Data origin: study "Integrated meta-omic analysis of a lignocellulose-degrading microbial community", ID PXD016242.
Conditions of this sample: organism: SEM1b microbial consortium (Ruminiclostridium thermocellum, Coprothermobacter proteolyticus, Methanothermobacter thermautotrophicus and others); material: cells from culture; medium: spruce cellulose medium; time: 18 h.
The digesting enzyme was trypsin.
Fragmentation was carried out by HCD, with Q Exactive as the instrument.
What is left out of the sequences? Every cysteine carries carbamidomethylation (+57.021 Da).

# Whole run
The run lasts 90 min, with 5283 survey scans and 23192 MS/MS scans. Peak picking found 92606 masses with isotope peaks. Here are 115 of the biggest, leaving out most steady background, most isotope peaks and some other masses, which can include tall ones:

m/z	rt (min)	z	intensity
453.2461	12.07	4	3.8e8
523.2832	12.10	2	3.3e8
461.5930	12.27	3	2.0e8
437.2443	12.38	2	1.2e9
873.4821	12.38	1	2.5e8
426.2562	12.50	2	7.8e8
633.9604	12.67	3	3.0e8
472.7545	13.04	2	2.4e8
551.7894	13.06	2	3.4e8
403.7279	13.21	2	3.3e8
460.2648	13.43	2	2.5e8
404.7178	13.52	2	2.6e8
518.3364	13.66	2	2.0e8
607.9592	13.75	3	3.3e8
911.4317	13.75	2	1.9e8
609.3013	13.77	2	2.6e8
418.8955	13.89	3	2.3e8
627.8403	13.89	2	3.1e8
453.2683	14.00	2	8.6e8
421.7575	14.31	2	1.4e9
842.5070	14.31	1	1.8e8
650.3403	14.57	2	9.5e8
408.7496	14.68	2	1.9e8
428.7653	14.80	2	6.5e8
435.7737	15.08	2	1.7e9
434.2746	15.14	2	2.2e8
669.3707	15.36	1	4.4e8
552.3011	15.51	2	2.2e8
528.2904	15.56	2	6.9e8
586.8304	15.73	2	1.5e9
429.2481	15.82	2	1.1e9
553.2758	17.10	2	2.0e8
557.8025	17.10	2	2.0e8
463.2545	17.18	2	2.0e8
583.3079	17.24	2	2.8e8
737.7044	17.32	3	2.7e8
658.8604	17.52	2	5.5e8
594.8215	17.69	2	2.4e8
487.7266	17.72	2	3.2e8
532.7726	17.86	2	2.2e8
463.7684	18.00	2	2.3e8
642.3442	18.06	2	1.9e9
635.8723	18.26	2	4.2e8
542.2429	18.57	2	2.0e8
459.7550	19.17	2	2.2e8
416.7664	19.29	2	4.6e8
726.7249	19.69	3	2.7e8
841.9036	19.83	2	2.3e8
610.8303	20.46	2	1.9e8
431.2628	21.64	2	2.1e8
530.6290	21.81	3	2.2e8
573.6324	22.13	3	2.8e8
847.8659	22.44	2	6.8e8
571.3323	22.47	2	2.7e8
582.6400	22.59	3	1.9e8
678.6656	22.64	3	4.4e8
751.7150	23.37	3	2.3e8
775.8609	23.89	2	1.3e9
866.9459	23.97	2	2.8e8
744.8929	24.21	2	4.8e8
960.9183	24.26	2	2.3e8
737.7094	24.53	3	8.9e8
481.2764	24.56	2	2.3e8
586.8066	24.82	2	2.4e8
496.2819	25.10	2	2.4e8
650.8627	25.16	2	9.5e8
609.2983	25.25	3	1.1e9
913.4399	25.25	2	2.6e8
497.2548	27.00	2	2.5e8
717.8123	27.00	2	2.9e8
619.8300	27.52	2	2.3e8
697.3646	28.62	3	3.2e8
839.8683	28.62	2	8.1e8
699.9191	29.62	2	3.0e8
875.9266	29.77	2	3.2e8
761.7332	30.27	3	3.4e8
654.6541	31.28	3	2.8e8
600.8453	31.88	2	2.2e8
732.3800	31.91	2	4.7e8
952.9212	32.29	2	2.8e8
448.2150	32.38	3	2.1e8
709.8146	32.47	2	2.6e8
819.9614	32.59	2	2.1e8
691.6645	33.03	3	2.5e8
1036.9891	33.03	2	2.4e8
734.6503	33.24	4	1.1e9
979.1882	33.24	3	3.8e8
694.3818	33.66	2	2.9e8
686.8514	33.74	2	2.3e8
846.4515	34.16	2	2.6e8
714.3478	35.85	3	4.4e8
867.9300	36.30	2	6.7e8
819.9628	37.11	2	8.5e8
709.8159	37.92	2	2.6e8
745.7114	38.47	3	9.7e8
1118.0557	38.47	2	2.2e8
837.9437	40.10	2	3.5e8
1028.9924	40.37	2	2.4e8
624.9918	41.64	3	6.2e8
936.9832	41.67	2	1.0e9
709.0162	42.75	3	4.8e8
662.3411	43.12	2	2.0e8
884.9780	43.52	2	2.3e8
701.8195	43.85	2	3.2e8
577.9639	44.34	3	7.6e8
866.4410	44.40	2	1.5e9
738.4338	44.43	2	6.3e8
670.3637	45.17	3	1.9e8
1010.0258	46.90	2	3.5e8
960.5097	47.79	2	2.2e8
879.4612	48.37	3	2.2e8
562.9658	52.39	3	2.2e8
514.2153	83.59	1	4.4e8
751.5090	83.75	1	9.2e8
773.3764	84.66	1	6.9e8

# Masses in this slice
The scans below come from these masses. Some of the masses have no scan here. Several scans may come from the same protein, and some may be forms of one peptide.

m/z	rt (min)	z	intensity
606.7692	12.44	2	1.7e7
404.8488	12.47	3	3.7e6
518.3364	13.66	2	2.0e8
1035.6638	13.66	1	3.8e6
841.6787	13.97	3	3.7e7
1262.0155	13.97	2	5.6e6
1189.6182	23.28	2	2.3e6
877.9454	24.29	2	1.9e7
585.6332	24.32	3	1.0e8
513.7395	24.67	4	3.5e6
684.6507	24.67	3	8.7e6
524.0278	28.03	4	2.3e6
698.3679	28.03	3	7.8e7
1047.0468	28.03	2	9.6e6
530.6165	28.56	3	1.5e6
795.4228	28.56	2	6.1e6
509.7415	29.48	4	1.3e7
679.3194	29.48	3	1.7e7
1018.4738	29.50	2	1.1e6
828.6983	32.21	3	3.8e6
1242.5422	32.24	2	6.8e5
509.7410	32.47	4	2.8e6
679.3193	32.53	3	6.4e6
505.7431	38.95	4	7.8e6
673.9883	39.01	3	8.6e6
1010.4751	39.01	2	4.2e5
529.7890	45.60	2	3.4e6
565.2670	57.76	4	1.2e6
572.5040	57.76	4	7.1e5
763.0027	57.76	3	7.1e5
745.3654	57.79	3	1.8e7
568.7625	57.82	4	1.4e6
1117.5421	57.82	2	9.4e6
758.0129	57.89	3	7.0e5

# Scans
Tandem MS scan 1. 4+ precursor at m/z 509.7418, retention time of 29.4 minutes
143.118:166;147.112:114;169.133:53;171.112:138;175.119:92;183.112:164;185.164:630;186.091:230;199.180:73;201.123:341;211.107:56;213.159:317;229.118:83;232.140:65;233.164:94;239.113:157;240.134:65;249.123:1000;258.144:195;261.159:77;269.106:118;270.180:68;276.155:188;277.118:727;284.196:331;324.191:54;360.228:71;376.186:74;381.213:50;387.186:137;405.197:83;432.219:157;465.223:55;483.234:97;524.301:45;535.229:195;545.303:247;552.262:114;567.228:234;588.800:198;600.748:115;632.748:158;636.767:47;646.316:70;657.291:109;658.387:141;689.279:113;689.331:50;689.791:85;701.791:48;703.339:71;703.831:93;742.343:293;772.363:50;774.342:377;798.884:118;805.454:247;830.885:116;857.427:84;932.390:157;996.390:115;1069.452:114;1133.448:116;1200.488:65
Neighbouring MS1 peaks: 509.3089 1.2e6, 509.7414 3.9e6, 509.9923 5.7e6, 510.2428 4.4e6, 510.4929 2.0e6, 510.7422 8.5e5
Top candidate: FEVLGLLMHCM(+15.99)HFEEK (99%)
Protein: Biotin and thiamin synthesis associated (Cthe_0654, A3DD60, Acetivibrio thermocellus)
Explained peaks:
* 147.112 = y1
* 249.123 = a2
* 258.144 = y2-H2O
* 270.180 = internal VLG
* 276.155 = y2
* 277.118 = b2
* 284.196 = internal LGL
* 376.186 = b3
* 387.186 = y3-H2O
* 405.197 = y3
* 535.229 = y8-CH4SO++
* 552.262 = y4
* 567.228 = y8++
* 600.748 = y9-CH4SO++
* 632.748 = y9++
* 742.343 = y12-CH4SO++
* 772.363 = y6-CH4SO
* 774.342 = y12++
* 798.884 = y13-CH4SO++
* 830.885 = y13++
* 932.390 = y7-CH4SO
* 996.390 = y7
* 1069.452 = y8-CH4SO
* 1133.448 = y8
* 1200.488 = y9-CH4SO
Apparently also in the isolation window: VLFLIAEGR, charge 2, m/z 509.31; its peaks: y1 175.119, b2 213.159, y2 232.140, b3 360.228, y4 432.219, y5 545.303, y6 658.387, y7 805.454

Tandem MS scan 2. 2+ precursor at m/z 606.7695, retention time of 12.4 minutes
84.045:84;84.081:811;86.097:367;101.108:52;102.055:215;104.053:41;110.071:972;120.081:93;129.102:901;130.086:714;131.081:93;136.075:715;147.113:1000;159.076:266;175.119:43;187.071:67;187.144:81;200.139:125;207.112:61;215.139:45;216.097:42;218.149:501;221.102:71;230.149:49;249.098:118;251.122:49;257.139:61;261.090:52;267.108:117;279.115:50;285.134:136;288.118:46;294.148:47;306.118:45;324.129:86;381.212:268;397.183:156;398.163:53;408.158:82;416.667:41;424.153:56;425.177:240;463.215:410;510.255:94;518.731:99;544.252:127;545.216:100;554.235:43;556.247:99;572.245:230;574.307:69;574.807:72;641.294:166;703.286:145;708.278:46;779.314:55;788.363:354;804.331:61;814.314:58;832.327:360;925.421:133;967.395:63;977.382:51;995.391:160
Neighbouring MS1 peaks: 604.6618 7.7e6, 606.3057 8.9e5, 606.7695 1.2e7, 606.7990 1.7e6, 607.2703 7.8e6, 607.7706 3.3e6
Top candidate: TGEHFMEYAK (99%)
Protein: Biotin and thiamin synthesis associated (Cthe_0654, A3DD60, Acetivibrio thermocellus)
Explained peaks:
* 84.045 = E-H2O immonium
* 84.081 = K-NH3 immonium
* 101.108 = K immonium
* 102.055 = E immonium
* 104.053 = M immonium
* 110.071 = H immonium
* 120.081 = F immonium
* 129.102 = y1-H2O
* 130.086 = y1-NH3
* 131.081 = a2
* 136.075 = Y immonium
* 147.113 = y1
* 159.076 = b2
* 187.071 = internal GE
* 200.139 = y2-H2O
* 218.149 = y2
* 249.098 = internal EH-H2O
* 251.122 = internal FM-CO
* 257.139 = internal HF-CO
* 261.090 = internal ME
* 267.108 = internal EH
* 279.115 = internal FM
* 285.134 = internal HF
* 288.118 = b3
* 306.118 = internal GEH-H2O
* 324.129 = internal GEH
* 381.212 = y3
* 397.183 = a4
* 408.158 = internal FME
* 416.667 = b7++
* 424.153 = internal MEY
* 425.177 = b4
* 463.215 = y7++
* 510.255 = y4
* 518.731 = y8-H2O++
* 544.252 = a5
* 545.216 = internal EHFM
* 554.235 = b5-H2O
* 556.247 = y9++
* 572.245 = b5
* 641.294 = y5
* 703.286 = b6
* 788.363 = y6
* 804.331 = a7
* 814.314 = b7-H2O
* 832.327 = b7
* 925.421 = y7
* 967.395 = a8
* 977.382 = b8-H2O
* 995.391 = b8

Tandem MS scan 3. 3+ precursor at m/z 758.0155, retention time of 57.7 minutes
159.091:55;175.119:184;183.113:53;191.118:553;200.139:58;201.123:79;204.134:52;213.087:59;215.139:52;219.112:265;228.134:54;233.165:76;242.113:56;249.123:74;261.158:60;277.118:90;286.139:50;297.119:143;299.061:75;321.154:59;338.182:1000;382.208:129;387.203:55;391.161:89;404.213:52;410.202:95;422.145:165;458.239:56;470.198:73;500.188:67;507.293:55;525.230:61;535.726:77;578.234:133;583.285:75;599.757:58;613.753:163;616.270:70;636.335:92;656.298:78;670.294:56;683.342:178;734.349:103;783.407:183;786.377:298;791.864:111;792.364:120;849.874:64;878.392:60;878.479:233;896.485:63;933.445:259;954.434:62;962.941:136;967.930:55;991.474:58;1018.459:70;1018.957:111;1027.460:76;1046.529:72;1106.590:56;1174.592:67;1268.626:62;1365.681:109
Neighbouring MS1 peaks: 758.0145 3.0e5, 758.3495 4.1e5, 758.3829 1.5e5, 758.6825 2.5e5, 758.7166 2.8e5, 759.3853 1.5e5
Top candidate: unknown

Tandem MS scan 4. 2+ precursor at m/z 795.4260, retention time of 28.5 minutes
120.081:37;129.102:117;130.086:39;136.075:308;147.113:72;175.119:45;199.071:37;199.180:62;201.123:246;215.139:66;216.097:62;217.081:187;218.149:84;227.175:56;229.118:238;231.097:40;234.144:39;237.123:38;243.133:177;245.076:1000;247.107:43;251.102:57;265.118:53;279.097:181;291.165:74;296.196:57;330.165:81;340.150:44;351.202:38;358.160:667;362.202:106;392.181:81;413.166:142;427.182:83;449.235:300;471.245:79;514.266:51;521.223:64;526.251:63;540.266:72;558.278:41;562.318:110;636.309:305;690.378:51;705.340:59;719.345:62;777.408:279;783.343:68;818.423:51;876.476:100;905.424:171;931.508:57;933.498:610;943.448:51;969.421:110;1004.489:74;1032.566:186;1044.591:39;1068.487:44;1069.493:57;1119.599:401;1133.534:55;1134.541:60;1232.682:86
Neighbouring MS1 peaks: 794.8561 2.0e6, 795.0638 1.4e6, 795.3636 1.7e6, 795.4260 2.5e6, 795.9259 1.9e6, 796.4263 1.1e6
Top candidate: DELLSVGVSQISAGSK (99%)
Protein: Biotin and thiamin synthesis associated (Cthe_0654, A3DD60, Acetivibrio thermocellus)
Explained peaks:
* 129.102 = y1-H2O
* 130.086 = y1-NH3
* 147.113 = y1
* 199.180 = internal LL-CO
* 201.123 = internal LS
* 215.139 = internal EL-CO
* 216.097 = internal SQ
* 217.081 = a2
* 227.175 = internal LL
* 234.144 = y2
* 243.133 = internal EL
* 245.076 = b2
* 291.165 = y3
* 330.165 = a3
* 340.150 = b3-H2O
* 358.160 = b3
* 362.202 = y4
* 449.235 = y5
* 471.245 = b4
* 540.266 = b5-H2O
* 558.278 = b5
* 562.318 = y6
* 690.378 = y7
* 777.408 = y8
* 876.476 = y9
* 933.498 = y10
* 1032.566 = y11
* 1119.599 = y12
* 1232.682 = y13
Apparently also in the isolation window: YDIEVWM(+15.99)PSYNR, charge 2, m/z 794.86; its peaks: y1 175.119, b2 279.097, b3 392.181, b4 521.223, y5 636.309, y6 783.343, y7 969.421, y8 1068.487

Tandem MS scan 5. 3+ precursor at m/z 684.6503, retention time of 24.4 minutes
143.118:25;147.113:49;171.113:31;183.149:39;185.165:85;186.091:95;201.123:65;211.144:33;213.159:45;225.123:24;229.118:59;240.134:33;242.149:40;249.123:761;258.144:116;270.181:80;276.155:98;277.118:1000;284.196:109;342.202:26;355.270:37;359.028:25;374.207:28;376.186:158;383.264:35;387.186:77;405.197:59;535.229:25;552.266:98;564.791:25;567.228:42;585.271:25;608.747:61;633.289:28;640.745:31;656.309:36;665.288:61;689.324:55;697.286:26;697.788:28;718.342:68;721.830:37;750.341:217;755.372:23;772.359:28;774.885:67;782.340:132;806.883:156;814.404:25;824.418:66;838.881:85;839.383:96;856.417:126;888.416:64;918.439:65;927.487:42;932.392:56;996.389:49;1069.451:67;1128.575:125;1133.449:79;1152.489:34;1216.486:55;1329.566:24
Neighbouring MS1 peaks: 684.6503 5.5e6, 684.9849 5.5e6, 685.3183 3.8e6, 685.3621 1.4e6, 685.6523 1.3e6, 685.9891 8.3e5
Against scan 1, the neutral mass is about 15.99 Da heavier. The peaks in common include that scan's b3, y1, y2, y3, y4, y7, y8 and y8++. Shifted by that mass, divided by the ion's charge: scan 1's y9++ to 640.745, y12++ to 782.340, y13++ to 838.881.
Top candidate: FEVLGLLM(+15.99)HCM(+15.99)HFEEK (99%)
Protein: Biotin and thiamin synthesis associated (Cthe_0654, A3DD60, Acetivibrio thermocellus)
Explained peaks:
* 143.118 = internal LG-CO
* 147.113 = y1
* 171.113 = internal LG
* 185.165 = internal VL-CO
* 201.123 = internal EV-CO
* 213.159 = internal VL
* 229.118 = internal EV
* 249.123 = a2
* 258.144 = y2-H2O
* 270.181 = internal VLG
* 276.155 = y2
* 277.118 = b2
* 284.196 = internal LGL
* 342.202 = internal EVL
* 374.207 = internal LLM(+15.99)
* 376.186 = b3
* 383.264 = internal VLGL
* 387.186 = y3-H2O
* 405.197 = y3
* 535.229 = y8-CH4SO++
* 552.266 = y4
* 567.228 = y8++
* 608.747 = y9-CH4SO++
* 640.745 = y9++
* 665.288 = y10-CH4SO++
* 689.324 = y5
* 697.286 = y10++
* 697.788 = y10++ iso1
* 750.341 = y12-CH4SO++
* 772.359 = y6-CH4SO
* 782.340 = y12++
* 806.883 = y13-CH4SO++
* 838.881 = y13++
* 839.383 = y13++ iso1
* 856.417 = y14-CH4SO++
* 888.416 = y14++
* 932.392 = y7-CH4SO
* 996.389 = y7
* 1069.451 = y8-CH4SO
* 1133.449 = y8
* 1216.486 = y9-CH4SO
* 1329.566 = y10-CH4SO

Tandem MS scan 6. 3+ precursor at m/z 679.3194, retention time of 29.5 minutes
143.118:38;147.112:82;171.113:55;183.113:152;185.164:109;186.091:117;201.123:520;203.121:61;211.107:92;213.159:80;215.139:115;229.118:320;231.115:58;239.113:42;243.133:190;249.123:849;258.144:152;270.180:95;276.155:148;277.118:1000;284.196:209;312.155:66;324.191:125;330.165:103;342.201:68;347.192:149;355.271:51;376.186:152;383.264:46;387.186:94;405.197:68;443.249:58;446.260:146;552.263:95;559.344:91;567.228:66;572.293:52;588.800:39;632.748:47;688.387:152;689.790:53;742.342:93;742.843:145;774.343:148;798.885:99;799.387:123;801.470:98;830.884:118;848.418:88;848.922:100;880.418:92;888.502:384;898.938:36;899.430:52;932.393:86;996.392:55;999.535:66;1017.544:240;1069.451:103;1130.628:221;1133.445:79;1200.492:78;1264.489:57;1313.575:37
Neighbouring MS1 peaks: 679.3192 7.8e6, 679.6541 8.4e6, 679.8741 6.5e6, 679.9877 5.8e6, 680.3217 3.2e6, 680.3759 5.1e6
Same neutral mass as scan 1, in a different charge state and at about the same time. The peaks in common include scan 1's y3, y4, y7, y8, y8++, y9++, y12++ and y13++.
Top candidate: FEVLGLLMHCM(+15.99)HFEEK (99%)
Protein: Biotin and thiamin synthesis associated (Cthe_0654, A3DD60, Acetivibrio thermocellus)
Explained peaks:
* 147.112 = y1
* 249.123 = a2
* 258.144 = y2-H2O
* 270.180 = internal VLG
* 276.155 = y2
* 277.118 = b2
* 284.196 = internal LGL
* 376.186 = b3
* 383.264 = internal VLGL
* 387.186 = y3-H2O
* 405.197 = y3
* 552.263 = y4
* 567.228 = y8++
* 632.748 = y9++
* 742.342 = y12-CH4SO++
* 742.843 = b12++
* 774.343 = y12++
* 798.885 = y13-CH4SO++
* 799.387 = y13-CH4SO++ iso1
* 830.884 = y13++
* 848.418 = y14-CH4SO++
* 848.922 = y14-CH4SO++ iso1
* 880.418 = y14++
* 932.393 = y7-CH4SO
* 996.392 = y7
* 1069.451 = y8-CH4SO
* 1133.445 = y8
* 1200.492 = y9-CH4SO
* 1264.489 = y9
* 1313.575 = y10-CH4SO
Apparently also in the isolation window: EVLESLEIVAEK, charge 2, m/z 679.87; its peaks: b2 229.118, b3 342.201, y3 347.192, y4 446.260, y5 559.344, y6 688.387, y7 801.470, y8 888.502, y9 1017.544, y10 1130.628

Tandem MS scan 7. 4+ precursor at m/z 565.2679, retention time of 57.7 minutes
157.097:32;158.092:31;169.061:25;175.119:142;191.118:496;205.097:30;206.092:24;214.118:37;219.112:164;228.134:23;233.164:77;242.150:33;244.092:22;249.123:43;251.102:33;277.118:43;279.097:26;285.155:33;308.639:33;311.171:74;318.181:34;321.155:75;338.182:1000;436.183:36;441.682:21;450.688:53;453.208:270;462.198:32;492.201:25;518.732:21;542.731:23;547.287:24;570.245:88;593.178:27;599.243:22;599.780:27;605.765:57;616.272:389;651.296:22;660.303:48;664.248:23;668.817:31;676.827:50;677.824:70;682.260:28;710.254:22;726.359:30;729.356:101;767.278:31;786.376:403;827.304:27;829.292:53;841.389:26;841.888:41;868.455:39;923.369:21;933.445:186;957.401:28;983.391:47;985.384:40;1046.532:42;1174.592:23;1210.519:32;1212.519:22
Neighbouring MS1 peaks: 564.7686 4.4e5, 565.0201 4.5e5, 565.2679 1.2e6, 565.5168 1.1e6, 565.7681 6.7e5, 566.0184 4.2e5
Top candidate: AFEGGIDDVGVGALFGLYDYR + an aluminium ion in place of three protons (+23.958 Da) (site open) (90%)
Protein: Biotin and thiamin synthesis associated (Cthe_0654, A3DD60, Acetivibrio thermocellus)
Explained peaks:
* 157.097 = internal VG
* 158.092 = y1-NH3
* 175.119 = y1
* 191.118 = a2
* 205.097 = internal FG
* 214.118 = internal GVG
* 219.112 = b2
* 228.134 = internal GGI
* 242.150 = internal GAL
* 244.092 = internal EGG
* 249.123 = internal FE-CO
* 251.102 = internal YD-CO
* 277.118 = internal FE
* 279.097 = internal YD
* 285.155 = internal GVGA
* 308.639 = y4++
* 318.181 = internal LFG
* 321.155 = y2-NH3
* 338.182 = y2
* 436.183 = y3-NH3
* 453.208 = y3
* 462.198 = b5
* 599.243 = y4-NH3
* 616.272 = y4
* 729.356 = y5
* 786.376 = y6
* 829.292 = b8
* 933.445 = y7
* 985.384 = b10
* 1046.532 = y8
* 1174.592 = y10
* 1212.519 = b13

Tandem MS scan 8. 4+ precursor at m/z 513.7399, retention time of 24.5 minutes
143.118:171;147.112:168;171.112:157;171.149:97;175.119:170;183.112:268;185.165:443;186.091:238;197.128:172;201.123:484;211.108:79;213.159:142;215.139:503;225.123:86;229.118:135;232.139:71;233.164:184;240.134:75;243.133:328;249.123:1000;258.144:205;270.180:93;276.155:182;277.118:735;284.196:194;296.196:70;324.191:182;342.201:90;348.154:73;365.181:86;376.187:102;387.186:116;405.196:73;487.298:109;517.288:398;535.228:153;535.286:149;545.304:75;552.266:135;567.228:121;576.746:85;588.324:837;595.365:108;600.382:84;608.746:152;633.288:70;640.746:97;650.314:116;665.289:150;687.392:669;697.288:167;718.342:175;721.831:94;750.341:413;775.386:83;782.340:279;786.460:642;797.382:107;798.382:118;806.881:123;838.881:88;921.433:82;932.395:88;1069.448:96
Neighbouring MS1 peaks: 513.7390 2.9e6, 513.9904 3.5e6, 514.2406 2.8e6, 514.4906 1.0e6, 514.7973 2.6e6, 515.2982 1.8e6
The same neutral mass as scan 5, in a different charge state and at about the same time. Shared peaks include that scan's y2, y3, y4, y8++, y9++, y10++, y12++ and y13++.
Top candidate: FEVLGLLM(+15.99)HCM(+15.99)HFEEK (99%)
Protein: Biotin and thiamin synthesis associated (Cthe_0654, A3DD60, Acetivibrio thermocellus)
Explained peaks:
* 147.112 = y1
* 249.123 = a2
* 258.144 = y2-H2O
* 270.180 = internal VLG
* 276.155 = y2
* 277.118 = b2
* 284.196 = internal LGL
* 324.191 = internal EVL-H2O
* 342.201 = internal EVL
* 376.187 = b3
* 387.186 = y3-H2O
* 405.196 = y3
* 535.228 = y8-CH4SO++
* 552.266 = y4
* 567.228 = y8++
* 608.746 = y9-CH4SO++
* 640.746 = y9++
* 665.289 = y10-CH4SO++
* 697.288 = y10++
* 750.341 = y12-CH4SO++
* 782.340 = y12++
* 806.881 = y13-CH4SO++
* 838.881 = y13++
* 932.395 = y7-CH4SO
* 1069.448 = y8-CH4SO

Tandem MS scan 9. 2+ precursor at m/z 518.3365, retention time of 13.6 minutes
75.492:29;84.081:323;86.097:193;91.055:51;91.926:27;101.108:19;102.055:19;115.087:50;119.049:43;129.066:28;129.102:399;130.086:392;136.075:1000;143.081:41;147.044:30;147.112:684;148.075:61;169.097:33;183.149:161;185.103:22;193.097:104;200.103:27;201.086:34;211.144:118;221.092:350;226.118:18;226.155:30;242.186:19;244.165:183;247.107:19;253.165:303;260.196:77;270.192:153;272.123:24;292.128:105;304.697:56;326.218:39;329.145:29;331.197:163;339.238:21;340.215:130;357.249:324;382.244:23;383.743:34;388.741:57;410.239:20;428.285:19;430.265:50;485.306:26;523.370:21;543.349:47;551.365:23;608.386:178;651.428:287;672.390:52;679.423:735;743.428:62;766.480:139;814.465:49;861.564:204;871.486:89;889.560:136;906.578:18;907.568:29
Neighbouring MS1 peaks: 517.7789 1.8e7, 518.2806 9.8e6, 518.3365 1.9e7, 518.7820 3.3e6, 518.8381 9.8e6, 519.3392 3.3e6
Top candidate: LRPALGAPLK (99%)
Protein: Biotin and thiamin synthesis associated (Cthe_0654, A3DD60, Acetivibrio thermocellus)
Explained peaks:
* 84.081 = K-NH3 immonium
* 86.097 = L/I immonium
* 101.108 = K immonium
* 129.066 = internal GA
* 129.102 = y1-H2O
* 130.086 = y1-NH3
* 147.112 = y1
* 169.097 = internal PA
* 183.149 = internal PL-CO
* 211.144 = internal PL
* 226.118 = internal GAP
* 242.186 = y2-H2O
* 253.165 = b2-NH3
* 260.196 = y2
* 270.192 = b2
* 304.697 = b6++
* 339.238 = y3-H2O
* 340.215 = b7++
* 357.249 = y3
* 383.743 = y8++
* 388.741 = b8++
* 410.239 = internal PALGA
* 428.285 = y4
* 485.306 = y5
* 523.370 = a5
* 551.365 = b5
* 608.386 = b6
* 651.428 = a7
* 679.423 = b7
* 766.480 = y8
* 861.564 = a9
* 889.560 = b9

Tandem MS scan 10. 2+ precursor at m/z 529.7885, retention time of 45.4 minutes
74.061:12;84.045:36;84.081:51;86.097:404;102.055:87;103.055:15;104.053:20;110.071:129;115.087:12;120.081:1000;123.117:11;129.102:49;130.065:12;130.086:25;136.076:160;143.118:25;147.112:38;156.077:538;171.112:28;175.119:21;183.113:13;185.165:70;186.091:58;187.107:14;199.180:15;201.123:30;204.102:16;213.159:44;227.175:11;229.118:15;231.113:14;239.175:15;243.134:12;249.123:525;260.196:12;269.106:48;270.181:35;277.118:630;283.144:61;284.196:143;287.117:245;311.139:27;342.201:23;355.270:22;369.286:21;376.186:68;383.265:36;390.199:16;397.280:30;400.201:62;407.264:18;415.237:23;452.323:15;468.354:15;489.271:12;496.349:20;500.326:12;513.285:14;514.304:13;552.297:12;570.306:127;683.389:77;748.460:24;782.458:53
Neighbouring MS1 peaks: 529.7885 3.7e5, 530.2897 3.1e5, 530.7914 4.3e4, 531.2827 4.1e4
Against scan 6, the neutral mass is about 977.37 Da lighter. Recurring here: scan 6's b2 and b3. Moved by the same mass, divided by the ion's charge: that scan's y8 to 156.077 (y1 here), y9 to 287.117 (y2 here), y13++ to 342.201 (y6++ here).
Top candidate: FEVLGLLMH (99%)
Protein: Biotin and thiamin synthesis associated (Cthe_0654, A3DD60, Acetivibrio thermocellus)
Explained peaks:
* 84.045 = E-H2O immonium
* 86.097 = L/I immonium
* 102.055 = E immonium
* 104.053 = M immonium
* 110.071 = H immonium
* 120.081 = F immonium
* 143.118 = internal LG-CO
* 156.077 = y1
* 171.112 = internal LG
* 185.165 = internal VL-CO
* 199.180 = internal LL-CO
* 201.123 = internal EV-CO
* 213.159 = internal VL
* 227.175 = internal LL
* 229.118 = internal EV
* 249.123 = a2
* 269.106 = y2-H2O
* 270.181 = internal VLG
* 277.118 = b2
* 284.196 = internal LGL
* 287.117 = y2
* 342.201 = y6++
* 376.186 = b3
* 383.265 = internal VLGL
* 397.280 = internal LGLL
* 400.201 = y3
* 415.237 = internal GLLM
* 489.271 = b4
* 513.285 = y4
* 570.306 = y5
* 683.389 = y6
* 782.458 = y7

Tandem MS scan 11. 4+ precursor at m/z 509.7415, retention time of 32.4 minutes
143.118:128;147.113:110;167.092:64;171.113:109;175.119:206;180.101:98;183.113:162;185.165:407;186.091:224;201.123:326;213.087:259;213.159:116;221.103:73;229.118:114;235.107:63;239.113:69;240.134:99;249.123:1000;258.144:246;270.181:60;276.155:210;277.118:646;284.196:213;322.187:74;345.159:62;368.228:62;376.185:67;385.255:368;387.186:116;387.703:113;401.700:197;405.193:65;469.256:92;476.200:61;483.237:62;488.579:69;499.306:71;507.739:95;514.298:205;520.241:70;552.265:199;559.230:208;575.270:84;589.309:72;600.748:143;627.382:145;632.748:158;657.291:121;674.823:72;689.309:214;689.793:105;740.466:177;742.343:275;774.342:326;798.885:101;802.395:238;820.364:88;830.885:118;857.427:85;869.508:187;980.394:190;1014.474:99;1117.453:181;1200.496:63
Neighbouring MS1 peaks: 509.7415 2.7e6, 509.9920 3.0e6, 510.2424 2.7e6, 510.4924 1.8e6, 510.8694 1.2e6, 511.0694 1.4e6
The same neutral mass as scan 6, in a different charge state, but 3 min later. A modification may sit on another residue here, which would move the fragments between the two sites. Shared peaks include that scan's b3, y1, y2, y3, y4, y9++, y12++ and y13++.
Top candidate: FEVLGLLM(+15.99)HCMHFEEK (99%)
Protein: Biotin and thiamin synthesis associated (Cthe_0654, A3DD60, Acetivibrio thermocellus)
Explained peaks:
* 147.113 = y1
* 249.123 = a2
* 258.144 = y2-H2O
* 270.181 = internal VLG
* 276.155 = y2
* 277.118 = b2
* 284.196 = internal LGL
* 376.185 = b3
* 387.186 = y3-H2O
* 405.193 = y3
* 552.265 = y4
* 559.230 = y8++
* 600.748 = y9-CH4SO++
* 632.748 = y9++
* 742.343 = y12-CH4SO++
* 774.342 = y12++
* 798.885 = y13-CH4SO++
* 820.364 = y6
* 830.885 = y13++
* 980.394 = y7
* 1117.453 = y8
* 1200.496 = y9-CH4SO

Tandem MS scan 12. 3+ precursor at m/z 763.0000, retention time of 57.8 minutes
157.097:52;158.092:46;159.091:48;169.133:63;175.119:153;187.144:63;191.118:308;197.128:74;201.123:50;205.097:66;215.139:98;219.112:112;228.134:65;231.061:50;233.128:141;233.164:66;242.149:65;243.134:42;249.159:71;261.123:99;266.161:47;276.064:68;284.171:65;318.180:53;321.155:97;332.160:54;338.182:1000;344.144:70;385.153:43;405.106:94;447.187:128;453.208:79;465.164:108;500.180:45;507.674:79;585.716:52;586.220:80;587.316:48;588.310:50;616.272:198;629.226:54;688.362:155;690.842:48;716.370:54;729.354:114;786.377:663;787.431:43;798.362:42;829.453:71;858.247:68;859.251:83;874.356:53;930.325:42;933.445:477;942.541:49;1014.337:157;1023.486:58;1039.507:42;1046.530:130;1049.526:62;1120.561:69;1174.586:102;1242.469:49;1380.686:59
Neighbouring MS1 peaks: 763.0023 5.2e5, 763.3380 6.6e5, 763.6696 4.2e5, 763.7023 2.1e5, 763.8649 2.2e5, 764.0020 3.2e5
Relative to scan 7, this peptide measures about 28.94 Da heavier. The peaks in common include that scan's y2, y3, y4, y5, y6, y7, y8 and y10. Moved by the same mass: that scan's b8 to 858.247, b10 to 1014.337.
Top candidate: AFEGGIDDVGVGALFGLYDYR with an iron(III) ion in place of three protons (+52.911 Da) (unlocalised) (90%)
Protein: Biotin and thiamin synthesis associated (Cthe_0654, A3DD60, Acetivibrio thermocellus)
Explained peaks:
* 157.097 = internal VG
* 158.092 = y1-NH3
* 175.119 = y1
* 191.118 = a2
* 205.097 = internal FG
* 219.112 = b2
* 228.134 = internal GGI
* 231.061 = internal DD
* 242.149 = internal GAL
* 318.180 = internal LFG
* 321.155 = y2-NH3
* 338.182 = y2
* 344.144 = internal IDD
* 453.208 = y3
* 616.272 = y4
* 729.354 = y5
* 786.377 = y6
* 858.247 = b8
* 933.445 = y7
* 1014.337 = b10
* 1046.530 = y8
* 1174.586 = y10

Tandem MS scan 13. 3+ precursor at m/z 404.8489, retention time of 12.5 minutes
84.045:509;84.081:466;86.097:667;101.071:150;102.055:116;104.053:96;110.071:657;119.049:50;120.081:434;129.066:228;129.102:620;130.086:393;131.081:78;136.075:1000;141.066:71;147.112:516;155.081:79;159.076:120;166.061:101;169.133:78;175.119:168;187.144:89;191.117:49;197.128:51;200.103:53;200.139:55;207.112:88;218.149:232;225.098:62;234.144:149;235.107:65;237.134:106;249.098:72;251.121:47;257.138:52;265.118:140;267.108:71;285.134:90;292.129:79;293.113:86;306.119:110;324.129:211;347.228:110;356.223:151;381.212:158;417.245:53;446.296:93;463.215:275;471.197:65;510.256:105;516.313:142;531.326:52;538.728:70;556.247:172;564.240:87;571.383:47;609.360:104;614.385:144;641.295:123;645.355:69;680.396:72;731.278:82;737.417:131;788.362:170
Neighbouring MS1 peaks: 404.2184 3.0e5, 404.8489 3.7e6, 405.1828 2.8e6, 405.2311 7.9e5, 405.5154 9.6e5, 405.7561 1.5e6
Same neutral mass as scan 2, at another charge and at about the same time. Recurring here: scan 2's y1, y2, y3, y4, y5, y6, y7++ and y9++.
Top candidate: TGEHFMEYAK (99%)
Protein: Biotin and thiamin synthesis associated (Cthe_0654, A3DD60, Acetivibrio thermocellus)
Explained peaks:
* 84.045 = E-H2O immonium
* 84.081 = K-NH3 immonium
* 102.055 = E immonium
* 104.053 = M immonium
* 110.071 = H immonium
* 120.081 = F immonium
* 129.102 = y1-H2O
* 130.086 = y1-NH3
* 131.081 = a2
* 136.075 = Y immonium
* 141.066 = b2-H2O
* 147.112 = y1
* 159.076 = b2
* 200.139 = y2-H2O
* 207.112 = internal YA-CO
* 218.149 = y2
* 235.107 = internal YA
* 249.098 = internal EH-H2O
* 257.138 = internal HF-CO
* 265.118 = internal EY-CO
* 267.108 = internal EH
* 285.134 = internal HF
* 293.113 = internal EY
* 306.119 = internal GEH-H2O
* 324.129 = internal GEH
* 381.212 = y3
* 463.215 = y7++
* 471.197 = internal GEHF
* 510.256 = y4
* 556.247 = y9++
* 641.295 = y5
* 788.362 = y6

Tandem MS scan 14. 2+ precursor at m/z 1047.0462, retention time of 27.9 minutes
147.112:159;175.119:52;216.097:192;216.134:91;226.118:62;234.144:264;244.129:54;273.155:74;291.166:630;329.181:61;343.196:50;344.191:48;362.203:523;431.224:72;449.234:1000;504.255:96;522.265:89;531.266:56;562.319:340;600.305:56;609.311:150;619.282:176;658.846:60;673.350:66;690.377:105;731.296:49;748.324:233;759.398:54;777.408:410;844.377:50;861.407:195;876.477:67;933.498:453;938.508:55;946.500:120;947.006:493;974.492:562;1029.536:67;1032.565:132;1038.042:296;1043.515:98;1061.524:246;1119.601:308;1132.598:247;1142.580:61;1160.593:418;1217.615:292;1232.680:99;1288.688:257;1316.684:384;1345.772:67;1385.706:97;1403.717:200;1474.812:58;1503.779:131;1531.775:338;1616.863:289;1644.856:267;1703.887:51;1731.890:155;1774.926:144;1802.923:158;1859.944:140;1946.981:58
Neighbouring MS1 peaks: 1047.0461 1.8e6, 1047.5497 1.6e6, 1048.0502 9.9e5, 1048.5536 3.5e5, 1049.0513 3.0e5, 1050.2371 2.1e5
Against scan 4, this peptide measures about 503.24 Da heavier. Recurring here: that scan's y6, y7, y8, y9, y10, y11, y12 and y13. Shifted by that mass: that scan's b2 to 748.324 (b6 here), b3 to 861.407 (b7 here), b4 to 974.492 (b8 here), b5 to 1061.524 (b9 here).
Top candidate: AEFRDELLSVGVSQISAGSK (99%)
Protein: Biotin and thiamin synthesis associated (Cthe_0654, A3DD60, Acetivibrio thermocellus)
Explained peaks:
* 147.112 = y1
* 216.097 = internal SQ
* 216.134 = y2-H2O
* 226.118 = internal SVG-H2O
* 234.144 = y2
* 244.129 = internal SVG
* 273.155 = y3-H2O
* 291.166 = y3
* 329.181 = internal SQI
* 343.196 = internal SVGV
* 344.191 = y4-H2O
* 362.203 = y4
* 431.224 = y5-H2O
* 449.234 = y5
* 504.255 = b4
* 562.319 = y6
* 600.305 = b11-H2O++
* 609.311 = b11++
* 619.282 = b5
* 658.846 = b12++
* 673.350 = y7-NH3
* 690.377 = y7
* 731.296 = b6-NH3
* 748.324 = b6
* 759.398 = y8-H2O
* 777.408 = y8
* 844.377 = b7-NH3
* 861.407 = b7
* 876.477 = y9
* 933.498 = y10
* 946.500 = a8
* 947.006 = y18++
* 974.492 = b8
* 1032.565 = y11
* 1038.042 = precursor-H2O++
* 1043.515 = b9-H2O
* 1061.524 = b9
* 1119.601 = y12
* 1132.598 = a10
* 1142.580 = b10-H2O
* 1160.593 = b10
* 1217.615 = b11
* 1232.680 = y13
* 1288.688 = a12
* 1316.684 = b12
* 1345.772 = y14
* 1385.706 = b13-H2O
* 1403.717 = b13
* 1474.812 = y15
* 1503.779 = a14
* 1531.775 = b14
* 1616.863 = a15
* 1644.856 = b15
* 1703.887 = a16
* 1731.890 = b16
* 1774.926 = a17
* 1802.923 = b17
* 1859.944 = b18
* 1946.981 = b19

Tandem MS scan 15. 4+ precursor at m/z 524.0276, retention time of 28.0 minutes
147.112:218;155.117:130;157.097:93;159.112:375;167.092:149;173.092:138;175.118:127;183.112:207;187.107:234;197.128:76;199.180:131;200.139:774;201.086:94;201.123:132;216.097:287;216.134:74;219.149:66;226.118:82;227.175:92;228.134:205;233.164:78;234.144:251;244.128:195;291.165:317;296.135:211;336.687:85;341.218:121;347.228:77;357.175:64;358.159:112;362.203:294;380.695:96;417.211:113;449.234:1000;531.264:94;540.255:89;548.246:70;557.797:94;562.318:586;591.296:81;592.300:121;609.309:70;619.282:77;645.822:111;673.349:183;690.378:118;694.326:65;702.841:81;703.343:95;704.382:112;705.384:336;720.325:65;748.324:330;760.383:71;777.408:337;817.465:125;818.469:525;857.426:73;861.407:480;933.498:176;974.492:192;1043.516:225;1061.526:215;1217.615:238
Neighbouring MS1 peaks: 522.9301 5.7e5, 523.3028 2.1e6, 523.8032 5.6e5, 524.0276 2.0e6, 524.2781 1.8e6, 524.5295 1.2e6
The same neutral mass as scan 14, in a different charge state and at about the same time. Recurring here: that scan's y2, y3, y4, y5, y6, y7, y8 and y10.
Top candidate: AEFRDELLSVGVSQISAGSK (99%)
Protein: Biotin and thiamin synthesis associated (Cthe_0654, A3DD60, Acetivibrio thermocellus)
Explained peaks:
* 147.112 = y1
* 157.097 = internal VG
* 159.112 = internal SV-CO
* 173.092 = a2
* 183.112 = internal LS-H2O
* 187.107 = internal SV
* 199.180 = internal LL-CO
* 201.086 = b2
* 201.123 = internal LS
* 216.097 = internal SQ
* 216.134 = y2-H2O
* 226.118 = internal SVG-H2O
* 227.175 = internal LL
* 234.144 = y2
* 244.128 = internal SVG
* 291.165 = y3
* 336.687 = y7-H2O++
* 358.159 = internal DEL
* 362.203 = y4
* 380.695 = y8-NH3++
* 449.234 = y5
* 531.264 = b9++
* 548.246 = internal EFRD
* 562.318 = y6
* 609.309 = b11++
* 619.282 = b5
* 673.349 = y7-NH3
* 690.378 = y7
* 720.325 = a6
* 748.324 = b6
* 760.383 = y8-NH3
* 777.408 = y8
* 861.407 = b7
* 933.498 = y10
* 974.492 = b8
* 1043.516 = b9-H2O
* 1061.526 = b9
* 1217.615 = b11

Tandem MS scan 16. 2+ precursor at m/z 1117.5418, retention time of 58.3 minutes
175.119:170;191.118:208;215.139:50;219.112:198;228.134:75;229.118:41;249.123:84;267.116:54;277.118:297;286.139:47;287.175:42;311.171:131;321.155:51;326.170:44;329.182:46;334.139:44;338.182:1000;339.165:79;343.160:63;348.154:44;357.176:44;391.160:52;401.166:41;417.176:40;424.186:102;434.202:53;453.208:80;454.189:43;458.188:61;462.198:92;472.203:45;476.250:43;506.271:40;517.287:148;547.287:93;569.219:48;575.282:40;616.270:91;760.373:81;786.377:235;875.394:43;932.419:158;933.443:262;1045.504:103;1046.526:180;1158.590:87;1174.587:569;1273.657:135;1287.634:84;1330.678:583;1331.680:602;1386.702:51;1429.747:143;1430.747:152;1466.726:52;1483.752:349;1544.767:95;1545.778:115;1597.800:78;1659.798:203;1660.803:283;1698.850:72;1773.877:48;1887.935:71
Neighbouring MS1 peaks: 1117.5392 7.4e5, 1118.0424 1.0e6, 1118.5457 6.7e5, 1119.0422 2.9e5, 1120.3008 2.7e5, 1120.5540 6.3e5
Compared with scan 7, the neutral mass is about 23.97 Da lighter. Shared peaks include that scan's y1, y2, y3, y4, y6, y7, y8 and y10.
Top candidate: AFEGGIDDVGVGALFGLYDYR (99%)
Protein: Biotin and thiamin synthesis associated (Cthe_0654, A3DD60, Acetivibrio thermocellus)
Explained peaks:
* 175.119 = y1
* 191.118 = a2
* 219.112 = b2
* 228.134 = internal GGI
* 229.118 = internal ID
* 249.123 = internal FE-CO
* 277.118 = internal FE
* 286.139 = internal GID
* 321.155 = y2-NH3
* 334.139 = internal FEG
* 338.182 = y2
* 343.160 = internal GGID
* 348.154 = b3
* 357.176 = internal EGGI
* 391.160 = internal FEGG
* 401.166 = internal GIDD
* 434.202 = a5
* 453.208 = y3
* 462.198 = b5
* 547.287 = a6
* 575.282 = b6
* 616.270 = y4
* 786.377 = y6
* 933.443 = y7
* 1046.526 = y8
* 1174.587 = y10
* 1273.657 = y11
* 1330.678 = y12
* 1331.680 = y12 iso1
* 1429.747 = y13
* 1430.747 = y13 iso1
* 1544.767 = y14
* 1545.778 = y14 iso1
* 1659.798 = y15
* 1660.803 = y15 iso1

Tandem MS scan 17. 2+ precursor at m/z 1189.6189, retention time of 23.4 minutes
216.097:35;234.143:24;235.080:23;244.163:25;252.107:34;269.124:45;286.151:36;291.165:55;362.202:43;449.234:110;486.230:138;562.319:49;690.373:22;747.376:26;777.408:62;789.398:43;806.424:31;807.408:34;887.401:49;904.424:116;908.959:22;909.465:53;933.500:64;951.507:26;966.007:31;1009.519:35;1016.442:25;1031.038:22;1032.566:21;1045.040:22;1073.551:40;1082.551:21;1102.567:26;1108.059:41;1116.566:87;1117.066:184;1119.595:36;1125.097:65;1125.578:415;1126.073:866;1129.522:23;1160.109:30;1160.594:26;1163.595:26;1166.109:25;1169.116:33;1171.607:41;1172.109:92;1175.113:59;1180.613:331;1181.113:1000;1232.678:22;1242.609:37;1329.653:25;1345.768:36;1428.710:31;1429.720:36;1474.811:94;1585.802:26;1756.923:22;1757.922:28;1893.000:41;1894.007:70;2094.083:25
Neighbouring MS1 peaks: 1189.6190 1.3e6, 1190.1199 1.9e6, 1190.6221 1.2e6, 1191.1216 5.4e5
Compared with scan 15, the neutral mass is about 285.14 Da heavier. Recurring here: that scan's y2, y3, y4, y5, y6, y7, y8 and y10. Shifted by that mass: that scan's b2 to 486.230 (b4 here), b5 to 904.424 (b7 here).
Top candidate: ERAEFRDELLSVGVSQISAGSK (99%)
Protein: Biotin and thiamin synthesis associated (Cthe_0654, A3DD60, Acetivibrio thermocellus)
Explained peaks:
* 216.097 = internal SQ
* 234.143 = y2
* 269.124 = b2-NH3
* 286.151 = b2
* 291.165 = y3
* 362.202 = y4
* 449.234 = y5
* 486.230 = b4
* 562.319 = y6
* 690.373 = y7
* 777.408 = y8
* 789.398 = b6
* 887.401 = b7-NH3
* 904.424 = b7
* 908.959 = b16++
* 933.500 = y10
* 1016.442 = b8-NH3
* 1032.566 = y11
* 1102.567 = y12-NH3
* 1108.059 = b21-NH3++
* 1116.566 = b21++
* 1117.066 = b21++ iso1
* 1119.595 = y12
* 1125.097 = y21++
* 1129.522 = b9-NH3
* 1180.613 = precursor-H2O++
* 1181.113 = precursor-NH3++
* 1232.678 = y13
* 1242.609 = b10-NH3
* 1329.653 = b11-NH3
* 1345.768 = y14
* 1428.710 = b12-NH3
* 1429.720 = b12-NH3 iso1
* 1474.811 = y15
* 1893.000 = y18
* 1894.007 = y18 iso1

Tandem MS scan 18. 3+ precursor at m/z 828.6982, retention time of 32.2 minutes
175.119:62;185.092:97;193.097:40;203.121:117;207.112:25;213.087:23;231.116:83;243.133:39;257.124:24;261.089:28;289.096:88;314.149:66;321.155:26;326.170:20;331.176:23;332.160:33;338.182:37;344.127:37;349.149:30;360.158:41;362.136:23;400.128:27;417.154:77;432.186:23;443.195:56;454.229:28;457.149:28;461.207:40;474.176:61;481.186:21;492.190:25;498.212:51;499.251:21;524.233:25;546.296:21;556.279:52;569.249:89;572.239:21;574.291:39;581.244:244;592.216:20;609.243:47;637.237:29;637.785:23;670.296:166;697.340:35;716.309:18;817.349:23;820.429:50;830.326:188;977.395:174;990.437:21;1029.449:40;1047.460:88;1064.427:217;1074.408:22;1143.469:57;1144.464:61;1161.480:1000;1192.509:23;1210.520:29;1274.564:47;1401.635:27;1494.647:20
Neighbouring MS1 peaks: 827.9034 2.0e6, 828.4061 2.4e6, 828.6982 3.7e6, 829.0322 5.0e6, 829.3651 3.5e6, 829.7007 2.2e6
Top candidate: VMETICQQGYIPSFCTACYR (99%)
Protein: Biotin and thiamin synthesis associated (Cthe_0654, A3DD60, Acetivibrio thermocellus)
Explained peaks:
* 175.119 = y1
* 185.092 = internal PS
* 203.121 = a2
* 231.116 = b2
* 257.124 = internal QQ
* 261.089 = internal ME
* 289.096 = internal CQ
* 321.155 = y2-NH3
* 332.160 = a3
* 338.182 = y2
* 344.127 = internal MET-H2O
* 349.149 = internal QGY
* 360.158 = b3
* 362.136 = internal MET
* 417.154 = internal CQQ
* 443.195 = b4-H2O
* 461.207 = b4
* 474.176 = internal CQQG
* 481.186 = y3-NH3
* 492.190 = internal PSFC
* 498.212 = y3
* 546.296 = a5
* 556.279 = b5-H2O
* 569.249 = y4
* 572.239 = y9-H2O++
* 574.291 = b5
* 581.244 = y9++
* 637.785 = y10++
* 670.296 = y5
* 716.309 = b6-H2O
* 830.326 = y6
* 977.395 = y7
* 990.437 = b8
* 1029.449 = b9-H2O
* 1047.460 = b9
* 1064.427 = y8
* 1143.469 = y9-H2O
* 1144.464 = y9-H2O iso1
* 1161.480 = y9
* 1192.509 = b10-H2O
* 1210.520 = b10
* 1274.564 = y10
* 1494.647 = y12

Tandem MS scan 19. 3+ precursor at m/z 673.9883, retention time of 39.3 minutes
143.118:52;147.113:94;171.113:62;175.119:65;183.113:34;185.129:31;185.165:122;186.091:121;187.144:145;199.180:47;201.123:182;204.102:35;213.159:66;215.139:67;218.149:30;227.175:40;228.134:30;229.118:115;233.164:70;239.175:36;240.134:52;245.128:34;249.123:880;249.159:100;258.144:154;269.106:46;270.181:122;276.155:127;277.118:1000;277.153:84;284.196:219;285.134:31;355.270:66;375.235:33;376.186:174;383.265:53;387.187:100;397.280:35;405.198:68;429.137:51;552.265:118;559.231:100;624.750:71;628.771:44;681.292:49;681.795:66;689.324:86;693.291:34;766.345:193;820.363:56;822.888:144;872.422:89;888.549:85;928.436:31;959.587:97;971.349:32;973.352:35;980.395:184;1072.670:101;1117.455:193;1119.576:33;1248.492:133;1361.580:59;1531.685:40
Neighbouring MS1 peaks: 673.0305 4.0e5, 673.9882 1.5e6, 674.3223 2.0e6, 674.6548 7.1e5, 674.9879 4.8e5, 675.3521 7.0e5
Against scan 6, the neutral mass is about 15.99 Da lighter. The peaks in common include that scan's b2, b3, y1, y2, y3 and y4. Moved by the same mass, divided by the ion's charge: that scan's y7 to 980.395, y8 to 1117.455, y8++ to 559.231, y9 to 1248.492, y9++ to 624.750.
Top candidate: FEVLGLLMHCMHFEEK (99%)
Protein: Biotin and thiamin synthesis associated (Cthe_0654, A3DD60, Acetivibrio thermocellus)
Explained peaks:
* 143.118 = internal LG-CO
* 147.113 = y1
* 171.113 = internal LG
* 185.165 = internal VL-CO
* 199.180 = internal LL-CO
* 201.123 = internal EV-CO
* 213.159 = internal VL
* 227.175 = internal LL
* 229.118 = internal EV
* 249.123 = a2
* 258.144 = y2-H2O
* 269.106 = internal MH
* 270.181 = internal VLG
* 276.155 = y2
* 277.118 = b2
* 284.196 = internal LGL
* 285.134 = internal HF
* 376.186 = b3
* 383.265 = internal VLGL
* 387.187 = y3-H2O
* 397.280 = internal LGLL
* 405.198 = y3
* 429.137 = internal MHC
* 552.265 = y4
* 559.231 = y8++
* 624.750 = y9++
* 681.292 = y10++
* 681.795 = y10++ iso1
* 689.324 = y5
* 766.345 = y12++
* 820.363 = y6
* 822.888 = y13++
* 872.422 = y14++
* 980.395 = y7
* 1117.455 = y8
* 1248.492 = y9
* 1361.580 = y10
* 1531.685 = y12

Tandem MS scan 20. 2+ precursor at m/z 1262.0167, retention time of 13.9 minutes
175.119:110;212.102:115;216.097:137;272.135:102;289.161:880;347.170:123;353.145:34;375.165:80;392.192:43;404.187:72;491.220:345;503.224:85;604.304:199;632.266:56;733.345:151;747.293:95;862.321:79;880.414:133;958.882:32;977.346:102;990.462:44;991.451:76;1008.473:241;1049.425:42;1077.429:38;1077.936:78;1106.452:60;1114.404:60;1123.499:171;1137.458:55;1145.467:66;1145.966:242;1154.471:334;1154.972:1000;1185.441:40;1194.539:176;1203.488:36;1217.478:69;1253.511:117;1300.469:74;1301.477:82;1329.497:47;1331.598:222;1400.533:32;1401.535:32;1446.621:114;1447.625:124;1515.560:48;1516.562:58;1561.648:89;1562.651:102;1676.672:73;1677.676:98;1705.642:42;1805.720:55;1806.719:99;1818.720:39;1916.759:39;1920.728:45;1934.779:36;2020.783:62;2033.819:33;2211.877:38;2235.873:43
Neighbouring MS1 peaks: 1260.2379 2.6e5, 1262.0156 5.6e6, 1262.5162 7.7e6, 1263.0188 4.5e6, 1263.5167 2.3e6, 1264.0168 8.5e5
Top candidate: TNPGGYQEDDDHADQFEISDNR (99%)
Protein: Biotin and thiamin synthesis associated (Cthe_0654, A3DD60, Acetivibrio thermocellus)
Explained peaks:
* 175.119 = y1
* 212.102 = internal NP
* 216.097 = b2
* 272.135 = y2-NH3
* 289.161 = y2
* 353.145 = b4-NH3
* 375.165 = internal PGGY
* 404.187 = y3
* 491.220 = y4
* 503.224 = internal PGGYQ
* 604.304 = y5
* 632.266 = internal PGGYQE
* 733.345 = y6
* 880.414 = y7
* 958.882 = y16-NH3++
* 990.462 = y8-H2O
* 991.451 = y8-NH3
* 1008.473 = y8
* 1123.499 = y9
* 1145.467 = y20-H2O++
* 1145.966 = y20-NH3++
* 1154.471 = y20++
* 1194.539 = y10
* 1253.511 = precursor-NH3++
* 1329.497 = b12
* 1331.598 = y11
* 1400.533 = b13
* 1401.535 = b13 iso1
* 1446.621 = y12
* 1447.625 = y12 iso1
* 1515.560 = b14
* 1516.562 = b14 iso1
* 1561.648 = y13
* 1562.651 = y13 iso1
* 1676.672 = y14
* 1677.676 = y14 iso1
* 1805.720 = y15
* 1806.719 = y15 iso1
* 1916.759 = y16-NH3

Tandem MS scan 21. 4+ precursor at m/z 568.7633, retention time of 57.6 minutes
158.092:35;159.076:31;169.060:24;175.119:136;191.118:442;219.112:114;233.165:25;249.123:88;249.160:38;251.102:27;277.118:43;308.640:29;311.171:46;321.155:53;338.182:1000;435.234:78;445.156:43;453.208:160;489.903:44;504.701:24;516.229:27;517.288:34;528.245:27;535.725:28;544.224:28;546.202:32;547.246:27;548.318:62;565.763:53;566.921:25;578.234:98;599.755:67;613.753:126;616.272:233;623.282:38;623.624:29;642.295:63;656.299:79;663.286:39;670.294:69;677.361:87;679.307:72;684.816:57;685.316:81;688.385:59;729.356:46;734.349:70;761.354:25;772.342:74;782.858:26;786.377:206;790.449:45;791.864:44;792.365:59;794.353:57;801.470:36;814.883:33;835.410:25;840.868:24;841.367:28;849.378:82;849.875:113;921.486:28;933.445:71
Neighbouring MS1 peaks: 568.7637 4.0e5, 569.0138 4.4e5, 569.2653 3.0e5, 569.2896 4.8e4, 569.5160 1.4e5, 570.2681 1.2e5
Top candidate: no confident match

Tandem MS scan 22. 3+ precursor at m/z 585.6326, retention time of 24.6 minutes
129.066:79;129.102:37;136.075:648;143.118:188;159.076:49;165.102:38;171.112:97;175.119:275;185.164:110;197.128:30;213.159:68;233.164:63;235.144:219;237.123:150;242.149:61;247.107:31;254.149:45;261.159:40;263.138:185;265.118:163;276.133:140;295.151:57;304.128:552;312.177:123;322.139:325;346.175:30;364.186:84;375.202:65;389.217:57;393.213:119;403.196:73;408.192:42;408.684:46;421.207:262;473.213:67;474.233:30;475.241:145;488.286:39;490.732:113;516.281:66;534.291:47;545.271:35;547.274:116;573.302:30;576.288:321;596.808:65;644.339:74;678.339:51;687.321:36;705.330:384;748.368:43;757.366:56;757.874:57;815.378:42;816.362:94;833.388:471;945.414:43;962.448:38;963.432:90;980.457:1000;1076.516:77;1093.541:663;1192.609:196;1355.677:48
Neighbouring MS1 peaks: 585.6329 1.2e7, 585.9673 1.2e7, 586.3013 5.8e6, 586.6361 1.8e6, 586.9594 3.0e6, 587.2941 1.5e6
Top candidate: AGIGTYVIFQETYHR (99%)
Protein: Biotin and thiamin synthesis associated (Cthe_0654, A3DD60, Acetivibrio thermocellus)
Explained peaks:
* 129.066 = b2
* 136.075 = Y immonium
* 143.118 = internal GI-CO
* 159.076 = internal GT
* 171.112 = internal GI
* 175.119 = y1
* 185.164 = internal VI-CO
* 213.159 = internal VI
* 233.164 = internal IF-CO
* 235.144 = internal YV-CO
* 237.123 = internal TY-CO
* 242.149 = b3
* 247.107 = internal TY-H2O
* 261.159 = internal IF
* 263.138 = internal YV
* 265.118 = internal TY
* 276.133 = internal FQ
* 295.151 = y2-NH3
* 304.128 = internal GTY-H2O
* 312.177 = y2
* 322.139 = internal GTY
* 346.175 = internal TYV-H2O
* 364.186 = internal TYV
* 389.217 = internal IFQ
* 408.192 = y6-H2O++
* 408.684 = y6-NH3++
* 421.207 = internal GTYV
* 475.241 = y3
* 488.286 = internal VIFQ
* 490.732 = y7++
* 545.271 = b6-H2O
* 547.274 = y8++
* 576.288 = y4
* 596.808 = y9++
* 644.339 = b7-H2O
* 678.339 = y10++
* 687.321 = y5-H2O
* 705.330 = y5
* 748.368 = y12-H2O++
* 815.378 = y6-H2O
* 816.362 = y6-NH3
* 833.388 = y6
* 962.448 = y7-H2O
* 963.432 = y7-NH3
* 980.457 = y7
* 1076.516 = y8-NH3
* 1093.541 = y8
* 1192.609 = y9
* 1355.677 = y10

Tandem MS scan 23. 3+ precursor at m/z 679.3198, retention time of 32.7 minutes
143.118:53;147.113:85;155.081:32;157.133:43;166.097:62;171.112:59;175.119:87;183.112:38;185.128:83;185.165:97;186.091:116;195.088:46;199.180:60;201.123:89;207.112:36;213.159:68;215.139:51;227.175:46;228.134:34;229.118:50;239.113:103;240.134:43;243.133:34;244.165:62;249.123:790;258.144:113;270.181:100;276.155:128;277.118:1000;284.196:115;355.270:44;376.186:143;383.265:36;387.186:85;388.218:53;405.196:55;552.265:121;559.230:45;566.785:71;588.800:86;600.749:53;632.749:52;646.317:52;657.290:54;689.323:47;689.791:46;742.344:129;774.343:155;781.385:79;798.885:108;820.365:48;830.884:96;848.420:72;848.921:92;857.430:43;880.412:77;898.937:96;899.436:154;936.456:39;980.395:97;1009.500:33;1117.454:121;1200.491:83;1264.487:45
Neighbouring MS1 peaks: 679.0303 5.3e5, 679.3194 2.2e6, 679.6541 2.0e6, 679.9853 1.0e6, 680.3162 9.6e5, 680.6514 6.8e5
Same neutral mass as scan 1, at another charge, but 3 min later. A modification may sit on another residue here, which would move the fragments between the two sites. Shared peaks include that scan's b3, y1, y2, y3, y4, y9++, y12++ and y13++.
Top candidate: FEVLGLLM(+15.99)HCMHFEEK (99%)
Protein: Biotin and thiamin synthesis associated (Cthe_0654, A3DD60, Acetivibrio thermocellus)
Explained peaks:
* 143.118 = internal LG-CO
* 147.113 = y1
* 171.112 = internal LG
* 185.165 = internal VL-CO
* 199.180 = internal LL-CO
* 201.123 = internal EV-CO
* 213.159 = internal VL
* 227.175 = internal LL
* 229.118 = internal EV
* 249.123 = a2
* 258.144 = y2-H2O
* 270.181 = internal VLG
* 276.155 = y2
* 277.118 = b2
* 284.196 = internal LGL
* 376.186 = b3
* 383.265 = internal VLGL
* 387.186 = y3-H2O
* 405.196 = y3
* 552.265 = y4
* 559.230 = y8++
* 600.749 = y9-CH4SO++
* 632.749 = y9++
* 689.323 = y5
* 742.344 = y12-CH4SO++
* 774.343 = y12++
* 798.885 = y13-CH4SO++
* 820.365 = y6
* 830.884 = y13++
* 848.420 = y14-CH4SO++
* 848.921 = y14-CH4SO++ iso1
* 880.412 = y14++
* 980.395 = y7
* 1117.454 = y8
* 1200.491 = y9-CH4SO
* 1264.487 = y9

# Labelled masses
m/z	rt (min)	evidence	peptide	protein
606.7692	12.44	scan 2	TGEHFMEYAK	Biotin and thiamin synthesis associated (A3DD60)
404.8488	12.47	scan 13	TGEHFMEYAK	Biotin and thiamin synthesis associated (A3DD60)
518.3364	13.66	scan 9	LRPALGAPLK	Biotin and thiamin synthesis associated (A3DD60)
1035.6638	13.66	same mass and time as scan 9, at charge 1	LRPALGAPLK	Biotin and thiamin synthesis associated (A3DD60)
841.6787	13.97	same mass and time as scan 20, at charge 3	TNPGGYQEDDDHADQFEISDNR	Biotin and thiamin synthesis associated (A3DD60)
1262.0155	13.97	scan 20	TNPGGYQEDDDHADQFEISDNR	Biotin and thiamin synthesis associated (A3DD60)
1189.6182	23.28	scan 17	ERAEFRDELLSVGVSQISAGSK	Biotin and thiamin synthesis associated (A3DD60)
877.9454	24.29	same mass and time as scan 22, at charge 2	AGIGTYVIFQETYHR	Biotin and thiamin synthesis associated (A3DD60)
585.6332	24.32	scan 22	AGIGTYVIFQETYHR	Biotin and thiamin synthesis associated (A3DD60)
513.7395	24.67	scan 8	FEVLGLLM(+15.99)HCM(+15.99)HFEEK	Biotin and thiamin synthesis associated (A3DD60)
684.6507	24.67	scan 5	FEVLGLLM(+15.99)HCM(+15.99)HFEEK	Biotin and thiamin synthesis associated (A3DD60)
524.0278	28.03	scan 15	AEFRDELLSVGVSQISAGSK	Biotin and thiamin synthesis associated (A3DD60)
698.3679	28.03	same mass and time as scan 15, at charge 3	AEFRDELLSVGVSQISAGSK	Biotin and thiamin synthesis associated (A3DD60)
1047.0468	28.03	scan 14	AEFRDELLSVGVSQISAGSK	Biotin and thiamin synthesis associated (A3DD60)
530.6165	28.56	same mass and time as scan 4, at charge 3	DELLSVGVSQISAGSK	Biotin and thiamin synthesis associated (A3DD60)
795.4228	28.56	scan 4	DELLSVGVSQISAGSK	Biotin and thiamin synthesis associated (A3DD60)
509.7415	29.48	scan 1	FEVLGLLMHCM(+15.99)HFEEK	Biotin and thiamin synthesis associated (A3DD60)
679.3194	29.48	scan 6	FEVLGLLMHCM(+15.99)HFEEK	Biotin and thiamin synthesis associated (A3DD60)
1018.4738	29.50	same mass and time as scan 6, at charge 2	FEVLGLLMHCM(+15.99)HFEEK	Biotin and thiamin synthesis associated (A3DD60)
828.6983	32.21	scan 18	VMETICQQGYIPSFCTACYR	Biotin and thiamin synthesis associated (A3DD60)
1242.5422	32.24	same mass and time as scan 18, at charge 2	VMETICQQGYIPSFCTACYR	Biotin and thiamin synthesis associated (A3DD60)
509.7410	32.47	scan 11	FEVLGLLM(+15.99)HCMHFEEK	Biotin and thiamin synthesis associated (A3DD60)
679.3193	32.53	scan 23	FEVLGLLM(+15.99)HCMHFEEK	Biotin and thiamin synthesis associated (A3DD60)
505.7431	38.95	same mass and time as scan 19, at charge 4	FEVLGLLMHCMHFEEK	Biotin and thiamin synthesis associated (A3DD60)
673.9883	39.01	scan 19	FEVLGLLMHCMHFEEK	Biotin and thiamin synthesis associated (A3DD60)
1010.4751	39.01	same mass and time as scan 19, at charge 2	FEVLGLLMHCMHFEEK	Biotin and thiamin synthesis associated (A3DD60)
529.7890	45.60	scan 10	FEVLGLLMH	Biotin and thiamin synthesis associated (A3DD60)
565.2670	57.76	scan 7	AFEGGIDDVGVGALFGLYDYR + an aluminium ion in place of three protons (+23.958 Da) (site open)	Biotin and thiamin synthesis associated (A3DD60)
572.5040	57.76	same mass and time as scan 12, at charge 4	AFEGGIDDVGVGALFGLYDYR plus an iron(III) ion in place of three protons (+52.911 Da), site not determined	Biotin and thiamin synthesis associated (A3DD60)
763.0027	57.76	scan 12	AFEGGIDDVGVGALFGLYDYR, carrying an iron(III) ion in place of three protons (+52.911 Da) at an undetermined site	Biotin and thiamin synthesis associated (A3DD60)
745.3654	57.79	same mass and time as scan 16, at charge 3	AFEGGIDDVGVGALFGLYDYR	Biotin and thiamin synthesis associated (A3DD60)
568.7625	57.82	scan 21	no label	-
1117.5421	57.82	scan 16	AFEGGIDDVGVGALFGLYDYR	Biotin and thiamin synthesis associated (A3DD60)
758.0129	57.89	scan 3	no label	-

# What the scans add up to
- Scans 1, 2, 4, 5, 6, 7, 8, 9, 10, 11, 12, 13, 14, 15, 16, 17, 18, 19, 20, 22 and 23: 11 peptides of Biotin and thiamin synthesis associated (Cthe_0654, A3DD60, Acetivibrio thermocellus). These scans cover residues 180-194, 219-255, 268-277, 310-353, 358-377 and 381-390 of its 458 residues.